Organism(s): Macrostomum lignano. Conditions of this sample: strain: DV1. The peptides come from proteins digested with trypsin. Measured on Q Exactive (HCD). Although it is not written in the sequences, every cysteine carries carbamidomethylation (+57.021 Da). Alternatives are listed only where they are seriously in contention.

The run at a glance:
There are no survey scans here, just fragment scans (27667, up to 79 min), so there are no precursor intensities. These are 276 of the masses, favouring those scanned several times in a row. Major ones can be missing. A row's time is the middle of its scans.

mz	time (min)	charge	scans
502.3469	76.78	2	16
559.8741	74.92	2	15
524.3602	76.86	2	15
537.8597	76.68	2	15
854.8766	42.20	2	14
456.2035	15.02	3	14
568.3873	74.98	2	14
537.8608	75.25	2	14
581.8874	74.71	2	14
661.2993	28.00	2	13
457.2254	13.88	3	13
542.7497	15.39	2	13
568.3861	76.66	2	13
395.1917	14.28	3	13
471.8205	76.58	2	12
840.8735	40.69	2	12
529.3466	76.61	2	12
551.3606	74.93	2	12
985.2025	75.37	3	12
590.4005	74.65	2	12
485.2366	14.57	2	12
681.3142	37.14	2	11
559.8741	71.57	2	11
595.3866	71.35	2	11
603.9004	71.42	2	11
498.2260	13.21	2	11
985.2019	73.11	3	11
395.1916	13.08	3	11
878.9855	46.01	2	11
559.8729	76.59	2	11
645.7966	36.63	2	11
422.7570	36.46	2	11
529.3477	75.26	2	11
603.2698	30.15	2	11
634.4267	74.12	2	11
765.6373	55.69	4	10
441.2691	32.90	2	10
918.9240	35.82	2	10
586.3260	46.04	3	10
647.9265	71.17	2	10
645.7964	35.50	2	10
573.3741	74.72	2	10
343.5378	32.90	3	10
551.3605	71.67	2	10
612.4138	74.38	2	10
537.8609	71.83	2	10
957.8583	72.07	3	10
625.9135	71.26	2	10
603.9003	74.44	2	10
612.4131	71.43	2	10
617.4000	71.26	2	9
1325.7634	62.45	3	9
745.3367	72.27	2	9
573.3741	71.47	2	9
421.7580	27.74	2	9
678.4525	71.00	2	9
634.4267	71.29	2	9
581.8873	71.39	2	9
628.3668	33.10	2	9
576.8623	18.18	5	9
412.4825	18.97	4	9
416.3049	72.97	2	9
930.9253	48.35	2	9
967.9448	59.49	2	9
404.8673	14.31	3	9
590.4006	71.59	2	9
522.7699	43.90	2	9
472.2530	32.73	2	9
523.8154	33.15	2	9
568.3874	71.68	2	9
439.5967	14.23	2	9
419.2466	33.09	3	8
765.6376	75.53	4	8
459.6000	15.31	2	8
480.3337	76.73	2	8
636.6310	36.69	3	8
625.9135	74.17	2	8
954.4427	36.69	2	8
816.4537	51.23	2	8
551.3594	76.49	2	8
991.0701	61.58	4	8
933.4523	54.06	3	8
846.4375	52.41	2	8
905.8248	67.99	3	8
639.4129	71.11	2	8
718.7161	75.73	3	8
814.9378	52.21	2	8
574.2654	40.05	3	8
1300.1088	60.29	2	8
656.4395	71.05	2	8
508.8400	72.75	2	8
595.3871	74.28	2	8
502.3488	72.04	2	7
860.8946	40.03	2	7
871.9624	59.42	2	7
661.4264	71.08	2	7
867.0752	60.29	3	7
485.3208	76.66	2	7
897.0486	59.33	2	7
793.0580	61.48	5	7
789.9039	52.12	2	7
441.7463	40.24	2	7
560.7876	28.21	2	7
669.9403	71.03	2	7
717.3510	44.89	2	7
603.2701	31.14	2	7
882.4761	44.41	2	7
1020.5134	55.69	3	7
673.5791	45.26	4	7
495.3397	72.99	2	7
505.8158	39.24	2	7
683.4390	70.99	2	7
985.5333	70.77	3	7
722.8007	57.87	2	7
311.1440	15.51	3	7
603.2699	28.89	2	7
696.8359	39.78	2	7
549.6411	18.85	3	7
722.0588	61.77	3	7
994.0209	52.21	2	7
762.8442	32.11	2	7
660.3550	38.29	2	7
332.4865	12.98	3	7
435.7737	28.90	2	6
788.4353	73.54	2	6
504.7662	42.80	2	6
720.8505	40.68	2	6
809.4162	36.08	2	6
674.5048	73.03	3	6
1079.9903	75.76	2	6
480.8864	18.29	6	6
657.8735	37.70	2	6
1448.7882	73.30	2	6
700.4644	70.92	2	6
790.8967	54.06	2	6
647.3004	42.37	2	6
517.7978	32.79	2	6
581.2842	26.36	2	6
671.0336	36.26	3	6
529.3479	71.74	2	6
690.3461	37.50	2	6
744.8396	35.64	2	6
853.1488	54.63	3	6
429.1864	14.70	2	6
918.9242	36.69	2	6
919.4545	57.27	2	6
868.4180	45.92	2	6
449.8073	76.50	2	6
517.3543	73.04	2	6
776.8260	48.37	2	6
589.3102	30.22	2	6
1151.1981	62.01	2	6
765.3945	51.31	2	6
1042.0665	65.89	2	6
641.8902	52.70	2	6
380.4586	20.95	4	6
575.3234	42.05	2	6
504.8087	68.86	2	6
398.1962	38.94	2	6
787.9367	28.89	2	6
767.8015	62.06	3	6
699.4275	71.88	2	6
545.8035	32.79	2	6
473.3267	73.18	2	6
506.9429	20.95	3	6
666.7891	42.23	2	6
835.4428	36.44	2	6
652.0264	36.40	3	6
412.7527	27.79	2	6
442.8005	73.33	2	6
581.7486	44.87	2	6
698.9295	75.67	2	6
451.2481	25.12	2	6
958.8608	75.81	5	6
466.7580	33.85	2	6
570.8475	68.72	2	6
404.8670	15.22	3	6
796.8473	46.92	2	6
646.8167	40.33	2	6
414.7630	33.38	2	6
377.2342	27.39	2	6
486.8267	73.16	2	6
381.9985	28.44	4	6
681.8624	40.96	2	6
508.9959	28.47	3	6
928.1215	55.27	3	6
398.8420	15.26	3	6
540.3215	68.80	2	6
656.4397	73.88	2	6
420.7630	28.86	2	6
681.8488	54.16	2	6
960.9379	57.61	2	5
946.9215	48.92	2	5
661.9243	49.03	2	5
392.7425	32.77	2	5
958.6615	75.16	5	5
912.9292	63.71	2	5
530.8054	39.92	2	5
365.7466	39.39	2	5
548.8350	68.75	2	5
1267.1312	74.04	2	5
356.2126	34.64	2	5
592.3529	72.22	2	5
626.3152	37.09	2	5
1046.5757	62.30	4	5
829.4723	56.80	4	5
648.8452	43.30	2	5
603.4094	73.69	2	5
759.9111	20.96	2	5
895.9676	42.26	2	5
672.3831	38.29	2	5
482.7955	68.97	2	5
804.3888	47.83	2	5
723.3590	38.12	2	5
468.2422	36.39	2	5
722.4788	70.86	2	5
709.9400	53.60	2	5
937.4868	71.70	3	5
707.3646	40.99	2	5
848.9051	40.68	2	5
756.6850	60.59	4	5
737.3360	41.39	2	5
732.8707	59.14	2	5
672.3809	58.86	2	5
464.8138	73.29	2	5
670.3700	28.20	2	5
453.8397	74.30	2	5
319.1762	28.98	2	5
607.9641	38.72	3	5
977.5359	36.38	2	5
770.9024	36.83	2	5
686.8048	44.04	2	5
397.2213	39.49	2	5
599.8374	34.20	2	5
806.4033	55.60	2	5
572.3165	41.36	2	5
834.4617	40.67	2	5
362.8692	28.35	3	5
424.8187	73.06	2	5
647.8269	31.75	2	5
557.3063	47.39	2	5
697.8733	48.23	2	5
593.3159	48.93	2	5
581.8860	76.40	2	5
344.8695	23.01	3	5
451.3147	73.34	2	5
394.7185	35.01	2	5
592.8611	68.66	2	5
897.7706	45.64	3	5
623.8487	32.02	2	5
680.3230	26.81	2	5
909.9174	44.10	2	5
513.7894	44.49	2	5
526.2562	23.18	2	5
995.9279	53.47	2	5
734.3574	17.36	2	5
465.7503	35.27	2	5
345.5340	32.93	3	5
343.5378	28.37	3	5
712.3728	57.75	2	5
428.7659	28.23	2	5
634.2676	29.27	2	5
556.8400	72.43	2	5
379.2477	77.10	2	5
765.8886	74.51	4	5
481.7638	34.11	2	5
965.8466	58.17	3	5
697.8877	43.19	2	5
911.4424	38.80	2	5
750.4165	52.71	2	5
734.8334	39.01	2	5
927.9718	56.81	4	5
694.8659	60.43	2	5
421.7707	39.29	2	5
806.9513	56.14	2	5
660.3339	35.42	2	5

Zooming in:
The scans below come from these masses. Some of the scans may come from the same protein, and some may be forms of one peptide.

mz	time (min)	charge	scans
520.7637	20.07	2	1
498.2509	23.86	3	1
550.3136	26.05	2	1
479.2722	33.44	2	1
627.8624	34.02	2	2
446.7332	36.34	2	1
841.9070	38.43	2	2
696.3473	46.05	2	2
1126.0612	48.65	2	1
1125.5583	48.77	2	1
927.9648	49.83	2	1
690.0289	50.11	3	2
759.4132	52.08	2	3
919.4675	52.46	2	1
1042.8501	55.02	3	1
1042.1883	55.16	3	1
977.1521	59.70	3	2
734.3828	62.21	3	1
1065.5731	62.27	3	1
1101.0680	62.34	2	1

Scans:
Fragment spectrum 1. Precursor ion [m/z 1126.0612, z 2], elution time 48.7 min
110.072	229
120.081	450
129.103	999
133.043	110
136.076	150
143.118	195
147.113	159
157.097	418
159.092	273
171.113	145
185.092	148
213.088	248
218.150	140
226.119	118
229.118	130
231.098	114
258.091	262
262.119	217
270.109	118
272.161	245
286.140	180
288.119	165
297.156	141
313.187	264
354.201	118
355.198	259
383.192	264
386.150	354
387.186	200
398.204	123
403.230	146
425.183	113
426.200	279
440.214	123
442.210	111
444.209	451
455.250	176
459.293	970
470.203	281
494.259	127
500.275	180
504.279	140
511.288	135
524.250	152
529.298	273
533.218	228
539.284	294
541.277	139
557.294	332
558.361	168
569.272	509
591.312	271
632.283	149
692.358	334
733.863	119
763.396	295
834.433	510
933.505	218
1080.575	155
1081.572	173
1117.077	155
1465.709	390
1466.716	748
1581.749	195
Sequence: GVETGILDPCQFVAATSTNAAK via the M+1 peak
Posterior probability: 0.98
Peaks accounted for: y1 = 147.113, y2 = 218.150, y4 = 403.230, y5 = 504.279, y6 = 591.312, y7 = 692.358, y8 = 763.396, y9 = 834.433, y10 = 933.505, y11 = 1080.575, y14 = 1465.709, b2 = 157.097, b3 = 286.140, b4 = 387.186, b5 = 444.209, b6 = 557.294, y3-NH3 = 272.161, b5-H2O = 426.200, b6-H2O = 539.284, a2 = 129.103, a6 = 529.298, int. GI-CO = 143.118, int. GI = 171.113, int. DP-CO = 185.092, int. DP = 213.088, int. VE = 229.118, int. ET = 231.098, int. PC = 258.091, int. ETG-H2O = 270.109, int. ETG = 288.119, int. PCQ = 386.150, int. PCQF = 533.218, int. PCQFV = 632.283, imm F = 120.081, imm C(cam) = 133.043, y11 isotope = 1081.572, y14 isotope = 1466.716

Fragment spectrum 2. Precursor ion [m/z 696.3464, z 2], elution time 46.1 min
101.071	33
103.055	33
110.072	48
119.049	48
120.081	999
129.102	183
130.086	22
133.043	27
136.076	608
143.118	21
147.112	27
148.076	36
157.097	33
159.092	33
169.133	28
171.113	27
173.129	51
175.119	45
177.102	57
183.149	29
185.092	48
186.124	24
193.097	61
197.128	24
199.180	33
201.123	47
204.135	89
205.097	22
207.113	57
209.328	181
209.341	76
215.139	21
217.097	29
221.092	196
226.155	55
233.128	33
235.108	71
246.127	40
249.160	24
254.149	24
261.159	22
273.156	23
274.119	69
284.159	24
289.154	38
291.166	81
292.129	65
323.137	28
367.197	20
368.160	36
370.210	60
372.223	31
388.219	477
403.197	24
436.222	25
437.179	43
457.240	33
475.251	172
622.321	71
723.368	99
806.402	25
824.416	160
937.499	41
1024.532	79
Sequence: YGFSLTTFSPSGK
Posterior probability: 0.99
Peaks accounted for: y1 = 147.112, y2 = 204.135, y3 = 291.166, y4 = 388.219, y5 = 475.251, y6 = 622.321, y7 = 723.368, y8 = 824.416, y9 = 937.499, y10 = 1024.532, b2 = 221.092, b3 = 368.160, y1-H2O = 129.102, y1-NH3 = 130.086, y2-H2O = 186.124, y3-H2O = 273.156, y4-H2O = 370.210, y5-H2O = 457.240, y8-H2O = 806.402, b4-H2O = 437.179, a2 = 193.097, int. SP-CO = 157.097, int. SL-CO = 173.129, int. GF-CO = 177.102, int. SP = 185.092, int. LT-H2O = 197.128, int. SL = 201.123, int. GF = 205.097, int. FS-CO = 207.113, int. LT = 215.139, int. FS-H2O = 217.097, int. FS = 235.108, int. GFS-H2O = 274.119, int. GFS = 292.129, imm F = 120.081, imm Y = 136.076

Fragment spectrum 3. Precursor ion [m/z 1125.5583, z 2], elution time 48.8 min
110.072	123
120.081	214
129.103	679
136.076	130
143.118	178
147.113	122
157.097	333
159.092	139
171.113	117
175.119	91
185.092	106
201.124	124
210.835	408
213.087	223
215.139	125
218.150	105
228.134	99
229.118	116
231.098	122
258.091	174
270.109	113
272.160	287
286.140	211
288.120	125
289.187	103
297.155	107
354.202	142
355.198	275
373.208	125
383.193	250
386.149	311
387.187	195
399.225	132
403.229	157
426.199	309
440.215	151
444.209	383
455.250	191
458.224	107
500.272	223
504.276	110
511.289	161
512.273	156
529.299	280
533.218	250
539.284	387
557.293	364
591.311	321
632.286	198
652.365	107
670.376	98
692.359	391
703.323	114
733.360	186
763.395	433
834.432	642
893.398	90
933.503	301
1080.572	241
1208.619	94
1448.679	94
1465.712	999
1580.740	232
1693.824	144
Sequence: GVETGILDPCQFVAATSTNAAK
Posterior probability: 0.99
Peaks accounted for: y1 = 147.113, y2 = 218.150, y3 = 289.187, y4 = 403.229, y5 = 504.276, y6 = 591.311, y7 = 692.359, y8 = 763.395, y9 = 834.432, y10 = 933.503, y11 = 1080.572, y12 = 1208.619, y14 = 1465.712, y14++ = 733.360, y15 = 1580.740, y16 = 1693.824, b2 = 157.097, b3 = 286.140, b4 = 387.187, b5 = 444.209, b6 = 557.293, b7 = 670.376, y2-NH3 = 201.124, y3-NH3 = 272.160, y14-NH3 = 1448.679, b5-H2O = 426.199, b6-H2O = 539.284, b7-H2O = 652.365, a2 = 129.103, a6 = 529.299, int. GI-CO = 143.118, int. GI = 171.113, int. DP-CO = 185.092, int. DP = 213.087, int. VE = 229.118, int. ET = 231.098, int. PC = 258.091, int. ETG-H2O = 270.109, int. ETG = 288.120, int. PCQ = 386.149, int. GILD = 399.225, int. PCQF = 533.218, int. PCQFV = 632.286, int. PCQFVA = 703.323, imm F = 120.081

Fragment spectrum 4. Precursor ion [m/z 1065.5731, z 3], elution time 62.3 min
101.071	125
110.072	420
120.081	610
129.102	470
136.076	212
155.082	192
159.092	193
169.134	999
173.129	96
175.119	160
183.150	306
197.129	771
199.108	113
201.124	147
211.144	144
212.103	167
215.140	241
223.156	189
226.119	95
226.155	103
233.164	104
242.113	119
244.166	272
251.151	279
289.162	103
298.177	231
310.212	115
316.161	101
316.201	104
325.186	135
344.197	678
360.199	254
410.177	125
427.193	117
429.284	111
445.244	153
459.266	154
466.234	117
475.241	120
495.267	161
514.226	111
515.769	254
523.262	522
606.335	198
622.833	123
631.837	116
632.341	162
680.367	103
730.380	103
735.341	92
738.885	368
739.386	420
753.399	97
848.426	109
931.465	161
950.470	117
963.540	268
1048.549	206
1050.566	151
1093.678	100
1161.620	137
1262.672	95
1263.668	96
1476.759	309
Sequence: AGGSHLPDLTVITPVFLPGSGQSPIFFVANR
Posterior probability: 0.99
Peaks accounted for: y1 = 175.119, y2 = 289.162, y3 = 360.199, y4 = 459.266, y5 = 606.335, y6 = 753.399, y8 = 963.540, y9 = 1050.566, y14 = 1476.759, y14++ = 738.885, b5 = 410.177, b6 = 523.262, b8 = 735.341, b9 = 848.426, b10++ = 475.241, b11 = 1048.549, b12 = 1161.620, b13 = 1262.672, b13++ = 631.837, b14++ = 680.367, b10-H2O = 931.465, b10-H2O++ = 466.234, b11-H2O++ = 515.769, b13-H2O++ = 622.833, a2 = 101.071, a6 = 495.267, int. PG = 155.082, int. PV-CO = 169.134, int. TV-CO = 173.129, int. LP-CO = 183.150, int. PV = 197.129, int. TP = 199.108, int. TV = 201.124, int. LP = 211.144, int. LT = 215.140, int. HL-CO = 223.156, int. PGS = 242.113, int. HL = 251.151, int. TPV = 298.177, int. PVF = 344.197, int. PGSGQ = 427.193, int. TPVF = 445.244, int. PGSGQS = 514.226, imm H = 110.072, imm F = 120.081, b13++ isotope = 632.341, y14++ isotope = 739.386, b13 isotope = 1263.668

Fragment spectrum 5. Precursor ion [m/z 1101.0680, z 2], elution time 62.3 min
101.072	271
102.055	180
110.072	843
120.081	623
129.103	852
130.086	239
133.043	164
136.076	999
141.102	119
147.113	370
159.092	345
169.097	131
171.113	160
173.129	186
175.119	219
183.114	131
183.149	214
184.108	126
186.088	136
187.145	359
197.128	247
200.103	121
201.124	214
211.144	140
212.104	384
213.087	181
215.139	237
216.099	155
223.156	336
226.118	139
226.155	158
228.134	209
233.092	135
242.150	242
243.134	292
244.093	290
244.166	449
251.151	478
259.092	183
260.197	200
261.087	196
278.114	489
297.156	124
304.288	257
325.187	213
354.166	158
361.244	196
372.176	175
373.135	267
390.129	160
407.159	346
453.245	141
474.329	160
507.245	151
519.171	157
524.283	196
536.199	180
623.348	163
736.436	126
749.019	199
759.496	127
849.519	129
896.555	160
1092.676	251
Sequence: YNEELELEDAVHTAILTLK
Posterior probability: 0.99
Peaks accounted for: y1 = 147.113, y2 = 260.197, y3 = 361.244, y4 = 474.329, y7 = 759.496, y8 = 896.555, b2 = 278.114, b3 = 407.159, b4 = 536.199, y1-H2O = 129.103, y1-NH3 = 130.086, b2-NH3 = 261.087, b3-NH3 = 390.129, b4-NH3 = 519.171, int. EEL-H2O = 354.166, int. EEL = 372.176, int. NEE = 373.135, imm E = 102.055, imm H = 110.072, imm Y = 136.076

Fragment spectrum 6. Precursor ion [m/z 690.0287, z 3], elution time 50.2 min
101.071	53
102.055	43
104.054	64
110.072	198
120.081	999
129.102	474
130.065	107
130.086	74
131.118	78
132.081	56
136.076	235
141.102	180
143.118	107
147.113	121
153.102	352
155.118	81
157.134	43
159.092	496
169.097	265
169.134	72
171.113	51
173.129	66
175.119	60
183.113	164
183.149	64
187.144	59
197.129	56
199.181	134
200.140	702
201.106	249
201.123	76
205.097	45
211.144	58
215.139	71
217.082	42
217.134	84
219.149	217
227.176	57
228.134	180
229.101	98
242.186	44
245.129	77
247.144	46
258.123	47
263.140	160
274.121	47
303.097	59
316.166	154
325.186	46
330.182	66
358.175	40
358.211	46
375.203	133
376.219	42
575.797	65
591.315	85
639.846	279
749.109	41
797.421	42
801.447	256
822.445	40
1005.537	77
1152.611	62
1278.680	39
Sequence: FVPMPAFPPYVYNRLEK
Posterior probability: 0.90
Peaks accounted for: y1 = 147.113, y6 = 822.445, y9++ = 591.315, y10 = 1278.680, y10++ = 639.846, y13++ = 797.421, b2 = 247.144, y1-H2O = 129.102, y1-NH3 = 130.086, a2 = 219.149, int. PAF = 316.166, int. PPY = 358.175, imm E = 102.055, imm M = 104.054, imm F = 120.081, imm Y = 136.076
Probably mixed in: NLFGFPLNTAGTK, charge 2, m/z 690.37; its peaks: b2 = 228.134, b3 = 375.203, y4 = 376.219, y8 = 801.447, y10 = 1005.537

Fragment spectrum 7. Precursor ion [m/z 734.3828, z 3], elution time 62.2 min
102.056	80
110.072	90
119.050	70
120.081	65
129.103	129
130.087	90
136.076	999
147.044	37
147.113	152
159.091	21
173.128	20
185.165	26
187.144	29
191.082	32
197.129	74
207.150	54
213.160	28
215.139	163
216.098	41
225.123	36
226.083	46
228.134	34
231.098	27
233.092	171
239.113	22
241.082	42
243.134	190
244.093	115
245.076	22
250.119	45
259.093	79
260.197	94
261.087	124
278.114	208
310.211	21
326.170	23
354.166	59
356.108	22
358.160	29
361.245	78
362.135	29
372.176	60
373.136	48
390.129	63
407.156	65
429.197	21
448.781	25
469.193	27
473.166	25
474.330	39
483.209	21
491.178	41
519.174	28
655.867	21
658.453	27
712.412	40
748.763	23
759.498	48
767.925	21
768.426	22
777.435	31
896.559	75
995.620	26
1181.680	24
Same neutral mass as scan 5, in a different charge state and at about the same time. Shared peaks include that scan's b2, b3, y1, y2, y3, y4, y7 and y8.
Sequence: YNEELELEDAVHTAILTLK
Posterior probability: 0.99
Peaks accounted for: y1 = 147.113, y2 = 260.197, y3 = 361.245, y4 = 474.330, y6 = 658.453, y7 = 759.498, y8 = 896.559, y8++ = 448.781, y9 = 995.620, y11 = 1181.680, y12++ = 655.867, y13++ = 712.412, b2 = 278.114, b3 = 407.156, y1-H2O = 129.103, y1-NH3 = 130.087, y14-H2O++ = 767.925, y14-NH3++ = 768.426, b2-NH3 = 261.087, b3-NH3 = 390.129, b4-NH3 = 519.174, a2 = 250.119, int. LT-CO = 187.144, int. LT-H2O = 197.129, int. LT = 215.139, int. NE-CO = 216.098, int. EL-H2O = 225.123, int. NE-H2O = 226.083, int. EE-CO = 231.098, int. HT = 239.113, int. EE-H2O = 241.082, int. EL = 243.134, int. NE = 244.093, int. ED = 245.076, int. EE = 259.093, int. EEL-H2O = 354.166, int. LED = 358.160, int. EEL = 372.176, int. NEE = 373.136, int. LEDA = 429.197, imm E = 102.056, imm H = 110.072, imm Y = 136.076

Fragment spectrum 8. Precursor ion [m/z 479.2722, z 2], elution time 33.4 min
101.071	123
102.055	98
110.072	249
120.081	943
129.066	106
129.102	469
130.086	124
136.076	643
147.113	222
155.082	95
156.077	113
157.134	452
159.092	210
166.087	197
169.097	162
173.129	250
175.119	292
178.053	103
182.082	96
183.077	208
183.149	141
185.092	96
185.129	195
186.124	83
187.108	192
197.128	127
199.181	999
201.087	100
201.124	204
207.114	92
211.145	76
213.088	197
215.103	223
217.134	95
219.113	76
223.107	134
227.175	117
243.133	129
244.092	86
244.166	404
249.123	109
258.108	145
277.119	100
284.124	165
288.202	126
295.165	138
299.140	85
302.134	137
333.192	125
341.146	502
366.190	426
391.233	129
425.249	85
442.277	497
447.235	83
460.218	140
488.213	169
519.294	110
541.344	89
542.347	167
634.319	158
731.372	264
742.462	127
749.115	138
Sequence: LLPDQFPK
Posterior probability: 0.95
Peaks accounted for: y1 = 147.113, y2 = 244.166, y3 = 391.233, y4 = 519.294, y5 = 634.319, y6 = 731.372, y6++ = 366.190, b2 = 227.175, y1-H2O = 129.102, y1-NH3 = 130.086, a2 = 199.181, int. PDQ = 341.146, int. PDQF = 488.213, imm Q = 101.071, imm F = 120.081

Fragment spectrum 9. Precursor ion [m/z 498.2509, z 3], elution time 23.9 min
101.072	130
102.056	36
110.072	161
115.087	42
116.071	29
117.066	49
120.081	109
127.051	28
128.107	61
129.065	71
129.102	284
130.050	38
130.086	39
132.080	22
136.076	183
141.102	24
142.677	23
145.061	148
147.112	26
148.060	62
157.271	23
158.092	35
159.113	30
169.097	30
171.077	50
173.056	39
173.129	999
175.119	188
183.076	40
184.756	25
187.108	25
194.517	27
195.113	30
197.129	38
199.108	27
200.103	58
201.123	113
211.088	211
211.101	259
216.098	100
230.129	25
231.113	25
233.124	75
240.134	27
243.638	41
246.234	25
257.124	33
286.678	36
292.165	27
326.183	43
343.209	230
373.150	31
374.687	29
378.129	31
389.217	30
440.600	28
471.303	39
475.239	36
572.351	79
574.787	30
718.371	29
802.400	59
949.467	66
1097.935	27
Sequence: SLSGAQFDDTKPAR
Posterior probability: 0.99
Peaks accounted for: y1 = 175.119, y3 = 343.209, y4 = 471.303, y5 = 572.351, y5++ = 286.678, y7 = 802.400, y8 = 949.467, y8++ = 475.239, y10++ = 574.787, b2 = 201.123, y1-NH3 = 158.092, y3-NH3 = 326.183, a2 = 173.129, int. SG-CO = 117.066, int. SG-H2O = 127.051, int. GA = 129.065, int. PA-CO = 141.102, int. SG = 145.061, int. PA = 169.097, int. AQ = 200.103, int. SGA = 216.098, int. GAQ = 257.124, int. FDD = 378.129, imm Q = 101.072, imm F = 120.081

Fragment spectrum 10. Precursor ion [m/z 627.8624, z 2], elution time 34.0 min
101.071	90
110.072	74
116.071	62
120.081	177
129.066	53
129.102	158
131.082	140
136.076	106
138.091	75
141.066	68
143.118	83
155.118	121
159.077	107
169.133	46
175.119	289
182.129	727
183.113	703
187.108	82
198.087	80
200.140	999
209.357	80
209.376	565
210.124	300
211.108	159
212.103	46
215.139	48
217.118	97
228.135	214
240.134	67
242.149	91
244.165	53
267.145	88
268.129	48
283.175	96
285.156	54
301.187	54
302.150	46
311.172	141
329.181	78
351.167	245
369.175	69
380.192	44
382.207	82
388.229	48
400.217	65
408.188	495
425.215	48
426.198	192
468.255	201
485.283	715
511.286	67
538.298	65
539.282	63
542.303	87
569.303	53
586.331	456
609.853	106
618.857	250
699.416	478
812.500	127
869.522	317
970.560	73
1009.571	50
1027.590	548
Sequence: QVGTGLLTPGGVR
Posterior probability: 0.99
Peaks accounted for: y1 = 175.119, y4 = 388.229, y5 = 485.283, y6 = 586.331, y7 = 699.416, y8 = 812.500, y9 = 869.522, y10 = 970.560, y11 = 1027.590, b2 = 228.135, b3 = 285.156, y5-NH3 = 468.255, y6-NH3 = 569.303, y11-H2O = 1009.571, b2-H2O = 210.124, b2-NH3 = 211.108, b3-H2O = 267.145, b3-NH3 = 268.129, b4-NH3 = 369.175, b5-H2O = 425.215, b5-NH3 = 426.198, b6-H2O = 538.298, b6-NH3 = 539.282, a1 = 101.071, a2 = 200.140, parent-H2O++ = 618.857, int. GT-CO = 131.082, int. GT-H2O = 141.066, int. GT = 159.077, int. PGG = 212.103, int. LT = 215.139, int. PGGV = 311.172, int. GTGL = 329.181

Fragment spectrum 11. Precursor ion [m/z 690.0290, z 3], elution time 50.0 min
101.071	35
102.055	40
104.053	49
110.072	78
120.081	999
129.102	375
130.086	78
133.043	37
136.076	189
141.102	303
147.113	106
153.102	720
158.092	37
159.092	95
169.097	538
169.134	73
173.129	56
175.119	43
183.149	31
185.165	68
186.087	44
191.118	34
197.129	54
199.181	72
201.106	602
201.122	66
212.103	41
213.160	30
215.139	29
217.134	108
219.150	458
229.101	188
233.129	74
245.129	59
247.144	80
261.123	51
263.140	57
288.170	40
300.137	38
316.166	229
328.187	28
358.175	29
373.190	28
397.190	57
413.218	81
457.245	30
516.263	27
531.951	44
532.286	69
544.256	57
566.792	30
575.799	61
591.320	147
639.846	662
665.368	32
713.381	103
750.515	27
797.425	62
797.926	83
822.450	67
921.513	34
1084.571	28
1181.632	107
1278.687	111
The same precursor as scan 6 and at about the same time. Shared peaks include that scan's b2, y1, y6, y9++, y10, y10++ and y13++.
Sequence: FVPMPAFPPYVYNRLEK
Posterior probability: 0.99
Peaks accounted for: y1 = 147.113, y6 = 822.450, y7 = 921.513, y8 = 1084.571, y9 = 1181.632, y9++ = 591.320, y10 = 1278.687, y10++ = 639.846, y11++ = 713.381, y13++ = 797.425, b2 = 247.144, y1-H2O = 129.102, y1-NH3 = 130.086, a2 = 219.150, int. MPA = 300.137, int. PAF = 316.166, int. PPY = 358.175, int. PMPA = 397.190, int. PAFP = 413.218, int. PPYV = 457.245, int. PMPAF = 544.256, imm E = 102.055, imm M = 104.053, imm F = 120.081, imm Y = 136.076, y13++ isotope = 797.926

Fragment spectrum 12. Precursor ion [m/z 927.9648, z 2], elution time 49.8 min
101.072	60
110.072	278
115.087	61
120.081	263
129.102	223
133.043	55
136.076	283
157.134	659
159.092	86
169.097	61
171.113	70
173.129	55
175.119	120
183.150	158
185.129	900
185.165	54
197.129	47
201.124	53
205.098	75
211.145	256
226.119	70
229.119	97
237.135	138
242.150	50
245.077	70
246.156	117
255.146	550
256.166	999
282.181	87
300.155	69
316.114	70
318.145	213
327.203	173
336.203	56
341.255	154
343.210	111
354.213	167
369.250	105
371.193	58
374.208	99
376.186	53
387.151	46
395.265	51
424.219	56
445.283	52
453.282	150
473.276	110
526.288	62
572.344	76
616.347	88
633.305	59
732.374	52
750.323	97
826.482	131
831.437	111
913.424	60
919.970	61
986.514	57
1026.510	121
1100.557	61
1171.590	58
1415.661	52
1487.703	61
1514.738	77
Sequence: ALAIADEANCPLYVVHV
Posterior probability: 0.90
Peaks accounted for: y2 = 255.146, y3 = 354.213, y4 = 453.282, y5 = 616.347, y7 = 826.482, y8 = 986.514, y9 = 1100.557, y10 = 1171.590, y12 = 1415.661, b2 = 185.129, b3 = 256.166, b4 = 369.250, y2-H2O = 237.135, y3-H2O = 336.203, a2 = 157.134, a4 = 341.255, int. PL-CO = 183.150, int. PL = 211.145, int. DE = 245.077, int. IAD = 300.155, int. ADE = 316.114, int. AIAD = 371.193, int. PLY = 374.208, int. ADEA = 387.151, int. PLYV = 473.276, int. PLYVV = 572.344, imm H = 110.072, imm C(cam) = 133.043, imm Y = 136.076

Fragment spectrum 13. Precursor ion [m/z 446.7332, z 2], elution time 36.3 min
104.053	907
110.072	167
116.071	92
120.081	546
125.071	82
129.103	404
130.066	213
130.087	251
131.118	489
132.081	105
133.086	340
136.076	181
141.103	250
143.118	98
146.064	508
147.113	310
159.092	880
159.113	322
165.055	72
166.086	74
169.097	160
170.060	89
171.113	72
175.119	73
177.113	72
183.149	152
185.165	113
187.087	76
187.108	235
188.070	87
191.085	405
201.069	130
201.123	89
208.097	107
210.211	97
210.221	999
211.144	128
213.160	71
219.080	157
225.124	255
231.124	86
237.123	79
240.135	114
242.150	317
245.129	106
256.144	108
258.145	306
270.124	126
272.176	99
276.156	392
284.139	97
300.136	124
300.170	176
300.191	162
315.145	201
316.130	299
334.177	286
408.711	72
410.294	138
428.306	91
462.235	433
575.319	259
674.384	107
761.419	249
Sequence: MSVLWEK
Posterior probability: 0.99
Peaks accounted for: y1 = 147.113, y2 = 276.156, y3 = 462.235, y4 = 575.319, y5 = 674.384, y6 = 761.419, b2 = 219.080, y1-H2O = 129.103, y1-NH3 = 130.087, y2-H2O = 258.145, b2-H2O = 201.069, b3-H2O = 300.136, a2 = 191.085, int. SVL = 300.191, imm M = 104.053, imm W = 159.092

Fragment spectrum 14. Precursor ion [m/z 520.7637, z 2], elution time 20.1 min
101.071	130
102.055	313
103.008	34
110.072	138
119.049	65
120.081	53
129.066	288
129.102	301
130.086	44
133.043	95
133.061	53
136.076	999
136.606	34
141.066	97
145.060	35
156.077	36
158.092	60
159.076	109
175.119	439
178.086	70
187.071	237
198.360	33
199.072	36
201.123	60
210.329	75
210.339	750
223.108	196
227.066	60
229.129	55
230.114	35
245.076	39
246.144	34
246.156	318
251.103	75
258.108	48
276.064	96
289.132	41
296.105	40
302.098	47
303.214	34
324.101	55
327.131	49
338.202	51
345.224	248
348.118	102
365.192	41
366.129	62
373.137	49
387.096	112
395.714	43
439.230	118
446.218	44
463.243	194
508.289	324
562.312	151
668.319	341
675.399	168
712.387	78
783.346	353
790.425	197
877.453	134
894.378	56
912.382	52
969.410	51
Sequence: YSDLVCKR
Posterior probability: 0.99
Peaks accounted for: y1 = 175.119, y2 = 303.214, y3 = 463.243, y4 = 562.312, y5 = 675.399, y5++ = 338.202, y6 = 790.425, y6++ = 395.714, y7 = 877.453, y7++ = 439.230, b2 = 251.103, b3 = 366.129, y1-NH3 = 158.092, y3-NH3 = 446.218, b3-H2O = 348.118, a2 = 223.108, imm C(cam) = 133.043, imm Y = 136.076
Probably mixed in: AGEDCYVAR, charge 2, m/z 520.73; its peaks: b2 = 129.066, y2 = 246.156, b3 = 258.108, y3 = 345.224, b4 = 373.137, y4 = 508.289, y5 = 668.319, y6 = 783.346, y7 = 912.382, y8 = 969.410

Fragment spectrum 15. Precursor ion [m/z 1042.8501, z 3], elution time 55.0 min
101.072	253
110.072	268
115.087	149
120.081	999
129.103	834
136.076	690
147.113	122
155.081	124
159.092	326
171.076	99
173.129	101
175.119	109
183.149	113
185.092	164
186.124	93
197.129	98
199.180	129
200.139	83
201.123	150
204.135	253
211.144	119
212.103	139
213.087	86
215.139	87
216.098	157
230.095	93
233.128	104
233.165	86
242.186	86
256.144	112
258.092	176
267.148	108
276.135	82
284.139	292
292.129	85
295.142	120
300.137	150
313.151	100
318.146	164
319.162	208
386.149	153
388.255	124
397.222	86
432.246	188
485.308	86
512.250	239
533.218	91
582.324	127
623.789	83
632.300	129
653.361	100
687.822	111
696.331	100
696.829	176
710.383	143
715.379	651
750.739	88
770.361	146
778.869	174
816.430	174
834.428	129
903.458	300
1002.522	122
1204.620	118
Sequence: MSVLWEKGVETGILDPCQ(+0.98)FVAATSTNAAK via the M+2 peak
Posterior probability: 0.45
Alternative assignments: other, 0.55
Peaks accounted for: y1 = 147.113, y9 = 834.428, b3 = 318.146, y1-H2O = 129.103, y2-H2O = 200.139, y2-NH3 = 201.123, y9-H2O = 816.430, b3-H2O = 300.137, imm F = 120.081, imm W = 159.092

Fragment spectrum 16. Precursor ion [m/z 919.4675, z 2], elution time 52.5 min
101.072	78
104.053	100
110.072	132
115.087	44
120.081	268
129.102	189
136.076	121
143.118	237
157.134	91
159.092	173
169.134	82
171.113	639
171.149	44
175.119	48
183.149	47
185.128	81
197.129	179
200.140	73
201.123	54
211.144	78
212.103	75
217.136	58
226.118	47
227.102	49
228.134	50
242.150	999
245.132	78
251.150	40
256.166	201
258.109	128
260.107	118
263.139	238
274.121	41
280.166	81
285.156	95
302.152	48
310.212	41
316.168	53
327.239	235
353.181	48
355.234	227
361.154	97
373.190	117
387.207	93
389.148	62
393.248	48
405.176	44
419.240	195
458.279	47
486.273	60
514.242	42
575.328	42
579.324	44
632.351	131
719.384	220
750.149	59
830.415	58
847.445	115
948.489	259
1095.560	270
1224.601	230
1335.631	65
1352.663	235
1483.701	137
Sequence: VAALMQEFTQSGGVRPF
Posterior probability: 0.99
Peaks accounted for: y2 = 263.139, y3 = 419.240, y5 = 575.328, y6 = 632.351, y7 = 719.384, y8 = 847.445, y9 = 948.489, y10 = 1095.560, y11 = 1224.601, y12 = 1352.663, y13 = 1483.701, b2 = 171.113, b3 = 242.150, b4 = 355.234, b5 = 486.273, y8-NH3 = 830.415, y12-NH3 = 1335.631, a2 = 143.118, a4 = 327.239, a5 = 458.279, int. AL-CO = 157.134, int. AL = 185.128, int. LM-CO = 217.136, int. LM = 245.132, int. AAL = 256.166, int. QE = 258.109, int. MQ = 260.107, int. ALM = 316.168, int. LMQ = 373.190, int. AALM = 387.207, int. MQE = 389.148, int. QEF = 405.176, imm Q = 101.072, imm M = 104.053, imm F = 120.081

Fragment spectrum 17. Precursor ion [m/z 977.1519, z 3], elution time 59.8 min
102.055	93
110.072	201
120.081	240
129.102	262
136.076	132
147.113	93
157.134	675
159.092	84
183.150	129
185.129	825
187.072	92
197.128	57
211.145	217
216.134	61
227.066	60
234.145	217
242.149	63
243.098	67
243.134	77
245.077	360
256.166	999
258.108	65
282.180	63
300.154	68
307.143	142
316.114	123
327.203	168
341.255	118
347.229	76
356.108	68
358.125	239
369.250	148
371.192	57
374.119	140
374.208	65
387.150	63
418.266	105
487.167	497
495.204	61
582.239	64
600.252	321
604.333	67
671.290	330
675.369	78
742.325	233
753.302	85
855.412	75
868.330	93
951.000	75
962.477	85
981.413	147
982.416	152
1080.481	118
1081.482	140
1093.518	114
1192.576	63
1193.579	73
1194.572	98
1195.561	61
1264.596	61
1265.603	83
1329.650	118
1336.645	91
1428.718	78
Compared with scan 12, this peptide measures about 1074.52 Da heavier. Shared peaks include that scan's b2, b3 and b4. Shifted by that mass: that scan's y2 to 1329.650 (y13 here), y3 to 1428.718 (y14 here).
Sequence: ALAIADEANCPLYVVHVMSAEAGEAISK
Posterior probability: 0.99
Peaks accounted for: y1 = 147.113, y2 = 234.145, y3 = 347.229, y4 = 418.266, y6 = 604.333, y7 = 675.369, y10 = 962.477, y11 = 1093.518, y13 = 1329.650, y14 = 1428.718, y18++ = 951.000, b2 = 185.129, b3 = 256.166, b4 = 369.250, y1-H2O = 129.102, y2-H2O = 216.134, a2 = 157.134, a4 = 341.255, int. PL-CO = 183.150, int. AD = 187.072, int. PL = 211.145, int. DE-H2O = 227.066, int. DE = 245.077, int. EAG = 258.108, int. IAD = 300.154, int. ADE = 316.114, int. AIAD = 371.192, int. PLY = 374.208, int. ADEA = 387.150, imm E = 102.055, imm H = 110.072, imm Y = 136.076

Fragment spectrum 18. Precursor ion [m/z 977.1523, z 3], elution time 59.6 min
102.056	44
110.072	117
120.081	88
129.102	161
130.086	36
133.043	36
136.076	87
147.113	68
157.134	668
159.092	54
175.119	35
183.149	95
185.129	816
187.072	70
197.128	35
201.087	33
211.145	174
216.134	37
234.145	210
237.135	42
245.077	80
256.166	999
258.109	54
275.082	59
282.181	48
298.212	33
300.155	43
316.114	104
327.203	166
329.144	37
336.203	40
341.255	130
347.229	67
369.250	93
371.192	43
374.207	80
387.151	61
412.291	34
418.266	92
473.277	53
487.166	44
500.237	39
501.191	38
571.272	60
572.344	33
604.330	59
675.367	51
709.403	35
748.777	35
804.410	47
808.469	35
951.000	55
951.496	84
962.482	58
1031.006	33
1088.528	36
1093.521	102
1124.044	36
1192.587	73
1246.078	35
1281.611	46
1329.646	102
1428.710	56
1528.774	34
The same precursor as scan 17 and at about the same time. Recurring here: scan 17's y4, y6, y7, y10, y11, y13, y14 and y18++.
Sequence: ALAIADEANCPLYVVHVMSAEAGEAISK
Posterior probability: 0.99
Peaks accounted for: y1 = 147.113, y2 = 234.145, y3 = 347.229, y4 = 418.266, y6 = 604.330, y7 = 675.367, y8 = 804.410, y10 = 962.482, y11 = 1093.521, y12 = 1192.587, y13 = 1329.646, y14 = 1428.710, y18++ = 951.000, y19++ = 1031.006, b2 = 185.129, b3 = 256.166, b4 = 369.250, y1-H2O = 129.102, y1-NH3 = 130.086, y2-H2O = 216.134, a2 = 157.134, a4 = 341.255, int. PL-CO = 183.149, int. AD = 187.072, int. EA = 201.087, int. PL = 211.145, int. VH = 237.135, int. DE = 245.077, int. EAG = 258.109, int. NC = 275.082, int. LAI = 298.212, int. IAD = 300.155, int. ADE = 316.114, int. AEAG = 329.144, int. VVH = 336.203, int. AIAD = 371.192, int. PLY = 374.207, int. ADEA = 387.151, int. PLYV = 473.277, int. PLYVV = 572.344, int. PLYVVH = 709.403, imm E = 102.056, imm H = 110.072, imm C(cam) = 133.043, imm Y = 136.076, y18++ isotope = 951.496

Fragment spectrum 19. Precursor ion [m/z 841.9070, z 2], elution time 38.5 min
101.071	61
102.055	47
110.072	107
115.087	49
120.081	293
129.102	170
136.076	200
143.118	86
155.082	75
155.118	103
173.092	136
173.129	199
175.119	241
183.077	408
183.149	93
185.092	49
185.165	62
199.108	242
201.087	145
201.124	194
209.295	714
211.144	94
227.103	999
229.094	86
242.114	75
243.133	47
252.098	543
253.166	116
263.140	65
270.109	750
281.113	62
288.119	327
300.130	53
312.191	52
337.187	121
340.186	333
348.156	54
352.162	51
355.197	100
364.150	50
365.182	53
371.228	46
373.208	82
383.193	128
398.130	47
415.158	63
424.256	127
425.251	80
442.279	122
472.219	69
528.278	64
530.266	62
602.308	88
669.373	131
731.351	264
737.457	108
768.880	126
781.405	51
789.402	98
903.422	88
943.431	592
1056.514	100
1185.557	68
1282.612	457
Sequence: EASIPEIPDECPGIR
Posterior probability: 0.99
Peaks accounted for: y1 = 175.119, y4 = 442.279, y5 = 602.308, y6 = 731.351, y8 = 943.431, y8++ = 472.219, y9 = 1056.514, y10 = 1185.557, y11 = 1282.612, b2 = 201.087, b3 = 288.119, y4-NH3 = 425.251, b2-H2O = 183.077, b3-H2O = 270.109, b4-H2O = 383.193, a1 = 102.055, a2 = 173.092, int. IPE = 340.186

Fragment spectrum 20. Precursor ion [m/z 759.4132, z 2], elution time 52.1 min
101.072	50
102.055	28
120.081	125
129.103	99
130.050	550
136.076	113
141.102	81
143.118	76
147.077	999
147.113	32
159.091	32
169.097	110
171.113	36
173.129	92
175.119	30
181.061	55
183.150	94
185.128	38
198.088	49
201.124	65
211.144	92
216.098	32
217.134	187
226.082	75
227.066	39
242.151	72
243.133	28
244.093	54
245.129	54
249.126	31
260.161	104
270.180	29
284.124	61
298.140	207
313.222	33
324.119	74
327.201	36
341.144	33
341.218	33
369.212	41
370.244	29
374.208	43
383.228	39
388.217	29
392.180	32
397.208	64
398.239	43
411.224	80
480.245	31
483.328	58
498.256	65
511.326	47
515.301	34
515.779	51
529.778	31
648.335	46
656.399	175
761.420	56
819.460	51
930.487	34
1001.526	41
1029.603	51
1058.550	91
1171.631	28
Sequence: LSPAEIKDYLAGIQ
Posterior probability: 0.90
Peaks accounted for: y1 = 147.077, y2 = 260.161, y4 = 388.217, b2 = 201.124, b4 = 369.212, b5 = 498.256, y1-NH3 = 130.050, y2-H2O = 242.151, y2-NH3 = 243.133, b5-H2O = 480.245, a2 = 173.129, a3 = 270.180, a4 = 341.218, int. PA-CO = 141.102, int. GI-CO = 143.118, int. PA = 169.097, int. GI = 171.113, int. LA = 185.128, int. PAE = 298.140, int. DYL = 392.180, int. PAEI = 411.224, imm Q = 101.072, imm E = 102.055, imm Y = 136.076

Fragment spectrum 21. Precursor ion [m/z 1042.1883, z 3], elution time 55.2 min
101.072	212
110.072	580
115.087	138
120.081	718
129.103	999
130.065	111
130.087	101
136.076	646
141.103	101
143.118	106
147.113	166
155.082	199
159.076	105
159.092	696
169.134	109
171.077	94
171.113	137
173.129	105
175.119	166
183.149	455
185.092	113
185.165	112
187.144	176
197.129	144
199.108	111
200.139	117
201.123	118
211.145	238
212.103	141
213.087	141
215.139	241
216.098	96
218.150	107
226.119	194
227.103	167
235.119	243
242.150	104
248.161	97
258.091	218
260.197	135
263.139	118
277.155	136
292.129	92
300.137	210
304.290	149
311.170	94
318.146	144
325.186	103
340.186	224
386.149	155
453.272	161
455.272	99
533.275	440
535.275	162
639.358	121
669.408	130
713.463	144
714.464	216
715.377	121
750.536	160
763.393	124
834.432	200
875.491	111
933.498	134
Sequence: MSVLWEKGVETGILDPCQFVAATSTNAAK via the M+1 peak
Posterior probability: 0.60
Alternative assignments: other, 0.40
Peaks accounted for: y1 = 147.113, y2 = 218.150, y8 = 763.393, y9 = 834.432, y10 = 933.498, b3 = 318.146, y1-H2O = 129.103, y1-NH3 = 130.087, y2-H2O = 200.139, y2-NH3 = 201.123, b3-H2O = 300.137, int. VAA = 242.150, int. PCQ = 386.149, imm Q = 101.072, imm F = 120.081, imm W = 159.092

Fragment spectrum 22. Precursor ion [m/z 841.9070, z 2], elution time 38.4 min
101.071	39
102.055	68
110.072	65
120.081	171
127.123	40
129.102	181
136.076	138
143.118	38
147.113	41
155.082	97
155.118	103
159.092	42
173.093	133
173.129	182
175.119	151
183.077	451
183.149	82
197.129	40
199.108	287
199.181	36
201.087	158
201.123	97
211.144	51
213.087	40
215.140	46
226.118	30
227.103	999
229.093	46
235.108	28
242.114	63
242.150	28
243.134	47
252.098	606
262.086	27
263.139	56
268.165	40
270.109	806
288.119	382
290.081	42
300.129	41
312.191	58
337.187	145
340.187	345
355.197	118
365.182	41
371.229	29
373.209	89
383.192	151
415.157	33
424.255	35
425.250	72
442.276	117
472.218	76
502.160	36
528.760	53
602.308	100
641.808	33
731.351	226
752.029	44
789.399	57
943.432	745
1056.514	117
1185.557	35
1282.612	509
The same precursor as scan 19 and at about the same time. The peaks in common include that scan's y4, y5, y6, y8, y8++, y9, y10 and y11.
Sequence: EASIPEIPDECPGIR
Posterior probability: 0.99
Peaks accounted for: y1 = 175.119, y4 = 442.276, y5 = 602.308, y6 = 731.351, y8 = 943.432, y8++ = 472.218, y9 = 1056.514, y9++ = 528.760, y10 = 1185.557, y11 = 1282.612, y11++ = 641.808, b2 = 201.087, b3 = 288.119, y4-NH3 = 425.250, b2-H2O = 183.077, b3-H2O = 270.109, b4-H2O = 383.192, a1 = 102.055, a2 = 173.093, int. PG = 155.082, int. SI-CO = 173.129, int. IP-CO = 183.149, int. PE-CO = 199.108, int. SI = 201.123, int. IP = 211.144, int. PD = 213.087, int. EI-CO = 215.140, int. PE = 227.103, int. EI = 243.134, int. EC-CO = 262.086, int. PGI = 268.165, int. EC = 290.081, int. IPE = 340.187, int. PDEC = 502.160

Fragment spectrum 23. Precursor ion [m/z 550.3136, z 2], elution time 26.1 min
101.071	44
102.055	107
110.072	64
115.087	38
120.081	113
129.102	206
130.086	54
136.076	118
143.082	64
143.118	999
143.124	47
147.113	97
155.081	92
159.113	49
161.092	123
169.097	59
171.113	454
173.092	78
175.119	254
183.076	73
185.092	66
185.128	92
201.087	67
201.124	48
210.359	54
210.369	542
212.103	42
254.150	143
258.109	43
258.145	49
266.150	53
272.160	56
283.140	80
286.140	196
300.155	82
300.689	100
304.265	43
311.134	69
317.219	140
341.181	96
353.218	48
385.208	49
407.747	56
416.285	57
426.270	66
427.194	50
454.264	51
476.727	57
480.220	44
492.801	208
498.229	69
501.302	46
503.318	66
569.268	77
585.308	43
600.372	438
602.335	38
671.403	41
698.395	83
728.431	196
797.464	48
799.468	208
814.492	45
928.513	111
Sequence: AVEAGAPSVGIK via the M+1 peak
Posterior probability: 0.99
Peaks accounted for: y1 = 147.113, y3 = 317.219, y4 = 416.285, y5 = 503.318, y6 = 600.372, y6++ = 300.689, y7 = 671.403, y8 = 728.431, y9 = 799.468, y10 = 928.513, b2 = 171.113, b3 = 300.155, y1-H2O = 129.102, y1-NH3 = 130.086, a2 = 143.118, a3 = 272.160, int. AP = 169.097, int. EA-CO = 173.092, int. EA-H2O = 183.076, int. PS = 185.092, int. EA = 201.087, int. EAG = 258.109, int. PSVG = 341.181, int. PSVGI = 454.264, imm E = 102.055

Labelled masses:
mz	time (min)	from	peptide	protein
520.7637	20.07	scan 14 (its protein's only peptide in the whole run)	YSDLVCKR	Small ribosomal subunit protein uS13 (A0A267ELH8) (rests on one peptide)
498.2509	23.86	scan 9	SLSGAQFDDTKPAR	dihydropyrimidinase (A0A267DVC6)
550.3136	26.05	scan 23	AVEAGAPSVGIK via the M+1 peak	Proteasome subunit alpha type (A0A267G755)
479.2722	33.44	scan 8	LLPDQFPK	5-oxoprolinase (A0A1I8HBU6)
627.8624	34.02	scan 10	QVGTGLLTPGGVR	dihydropyrimidinase (A0A267DVC6)
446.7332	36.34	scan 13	MSVLWEK	dihydropyrimidinase (A0A267DVC6)
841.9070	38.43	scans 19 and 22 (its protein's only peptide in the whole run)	EASIPEIPDECPGIR	MD-2-related lipid-recognition domain-containing protein (A0A267GAH4) (rests on one peptide)
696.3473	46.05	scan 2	YGFSLTTFSPSGK	Proteasome subunit alpha type (A0A267G755)
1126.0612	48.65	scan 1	GVETGILDPCQFVAATSTNAAK via the M+1 peak	dihydropyrimidinase (A0A267DVC6)
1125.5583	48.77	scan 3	GVETGILDPCQFVAATSTNAAK	dihydropyrimidinase (A0A267DVC6)
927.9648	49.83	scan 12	ALAIADEANCPLYVVHV	dihydropyrimidinase (A0A267DVC6)
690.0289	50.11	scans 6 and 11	FVPMPAFPPYVYNRLEK	dihydropyrimidinase (A0A267DVC6)
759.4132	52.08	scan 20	LSPAEIKDYLAGIQ	Proteasome subunit alpha type (A0A267G755)
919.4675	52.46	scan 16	VAALMQEFTQSGGVRPF	Proteasome subunit alpha type (A0A267G755)
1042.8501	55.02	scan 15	MSVLWEKGVETGILDPCQ(+0.98)FVAATSTNAAK via the M+2 peak (only a guess)	dihydropyrimidinase (A0A267DVC6), if the peptide is right
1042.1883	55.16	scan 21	MSVLWEKGVETGILDPCQFVAATSTNAAK via the M+1 peak (uncertain)	dihydropyrimidinase (A0A267DVC6), if the peptide is right
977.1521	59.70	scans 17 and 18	ALAIADEANCPLYVVHVMSAEAGEAISK	dihydropyrimidinase (A0A267DVC6)
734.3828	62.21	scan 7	YNEELELEDAVHTAILTLK	Proteasome subunit alpha type (A0A267G755)
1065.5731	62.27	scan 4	AGGSHLPDLTVITPVFLPGSGQSPIFFVANR	5-oxoprolinase (A0A1I8HBU6)
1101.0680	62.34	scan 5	YNEELELEDAVHTAILTLK	Proteasome subunit alpha type (A0A267G755)

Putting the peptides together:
- Scans 1, 3, 6, 9, 10, 11, 12, 13, 17 and 18: 7 peptides of dihydropyrimidinase (BOX15_Mlig032114g5, A0A267DVC6). These scans cover residues 51-63, 246-273, 368-396, 474-490 and 564-577 of its 595 residues. Scans 15 and 21 may belong here too.
- Scans 2, 5, 7, 16, 20 and 23: 5 peptides of Proteasome subunit alpha type (BOX15_Mlig012640g3, A0A267G755). These scans cover residues 9-21, 31-42, 117-133, 183-201 and 226-239 of its 239 residues.
- Scans 4 and 8: 2 peptides of 5-oxoprolinase (A0A1I8HBU6). These scans cover residues 395-402 and 1130-1160 of its 1597 residues.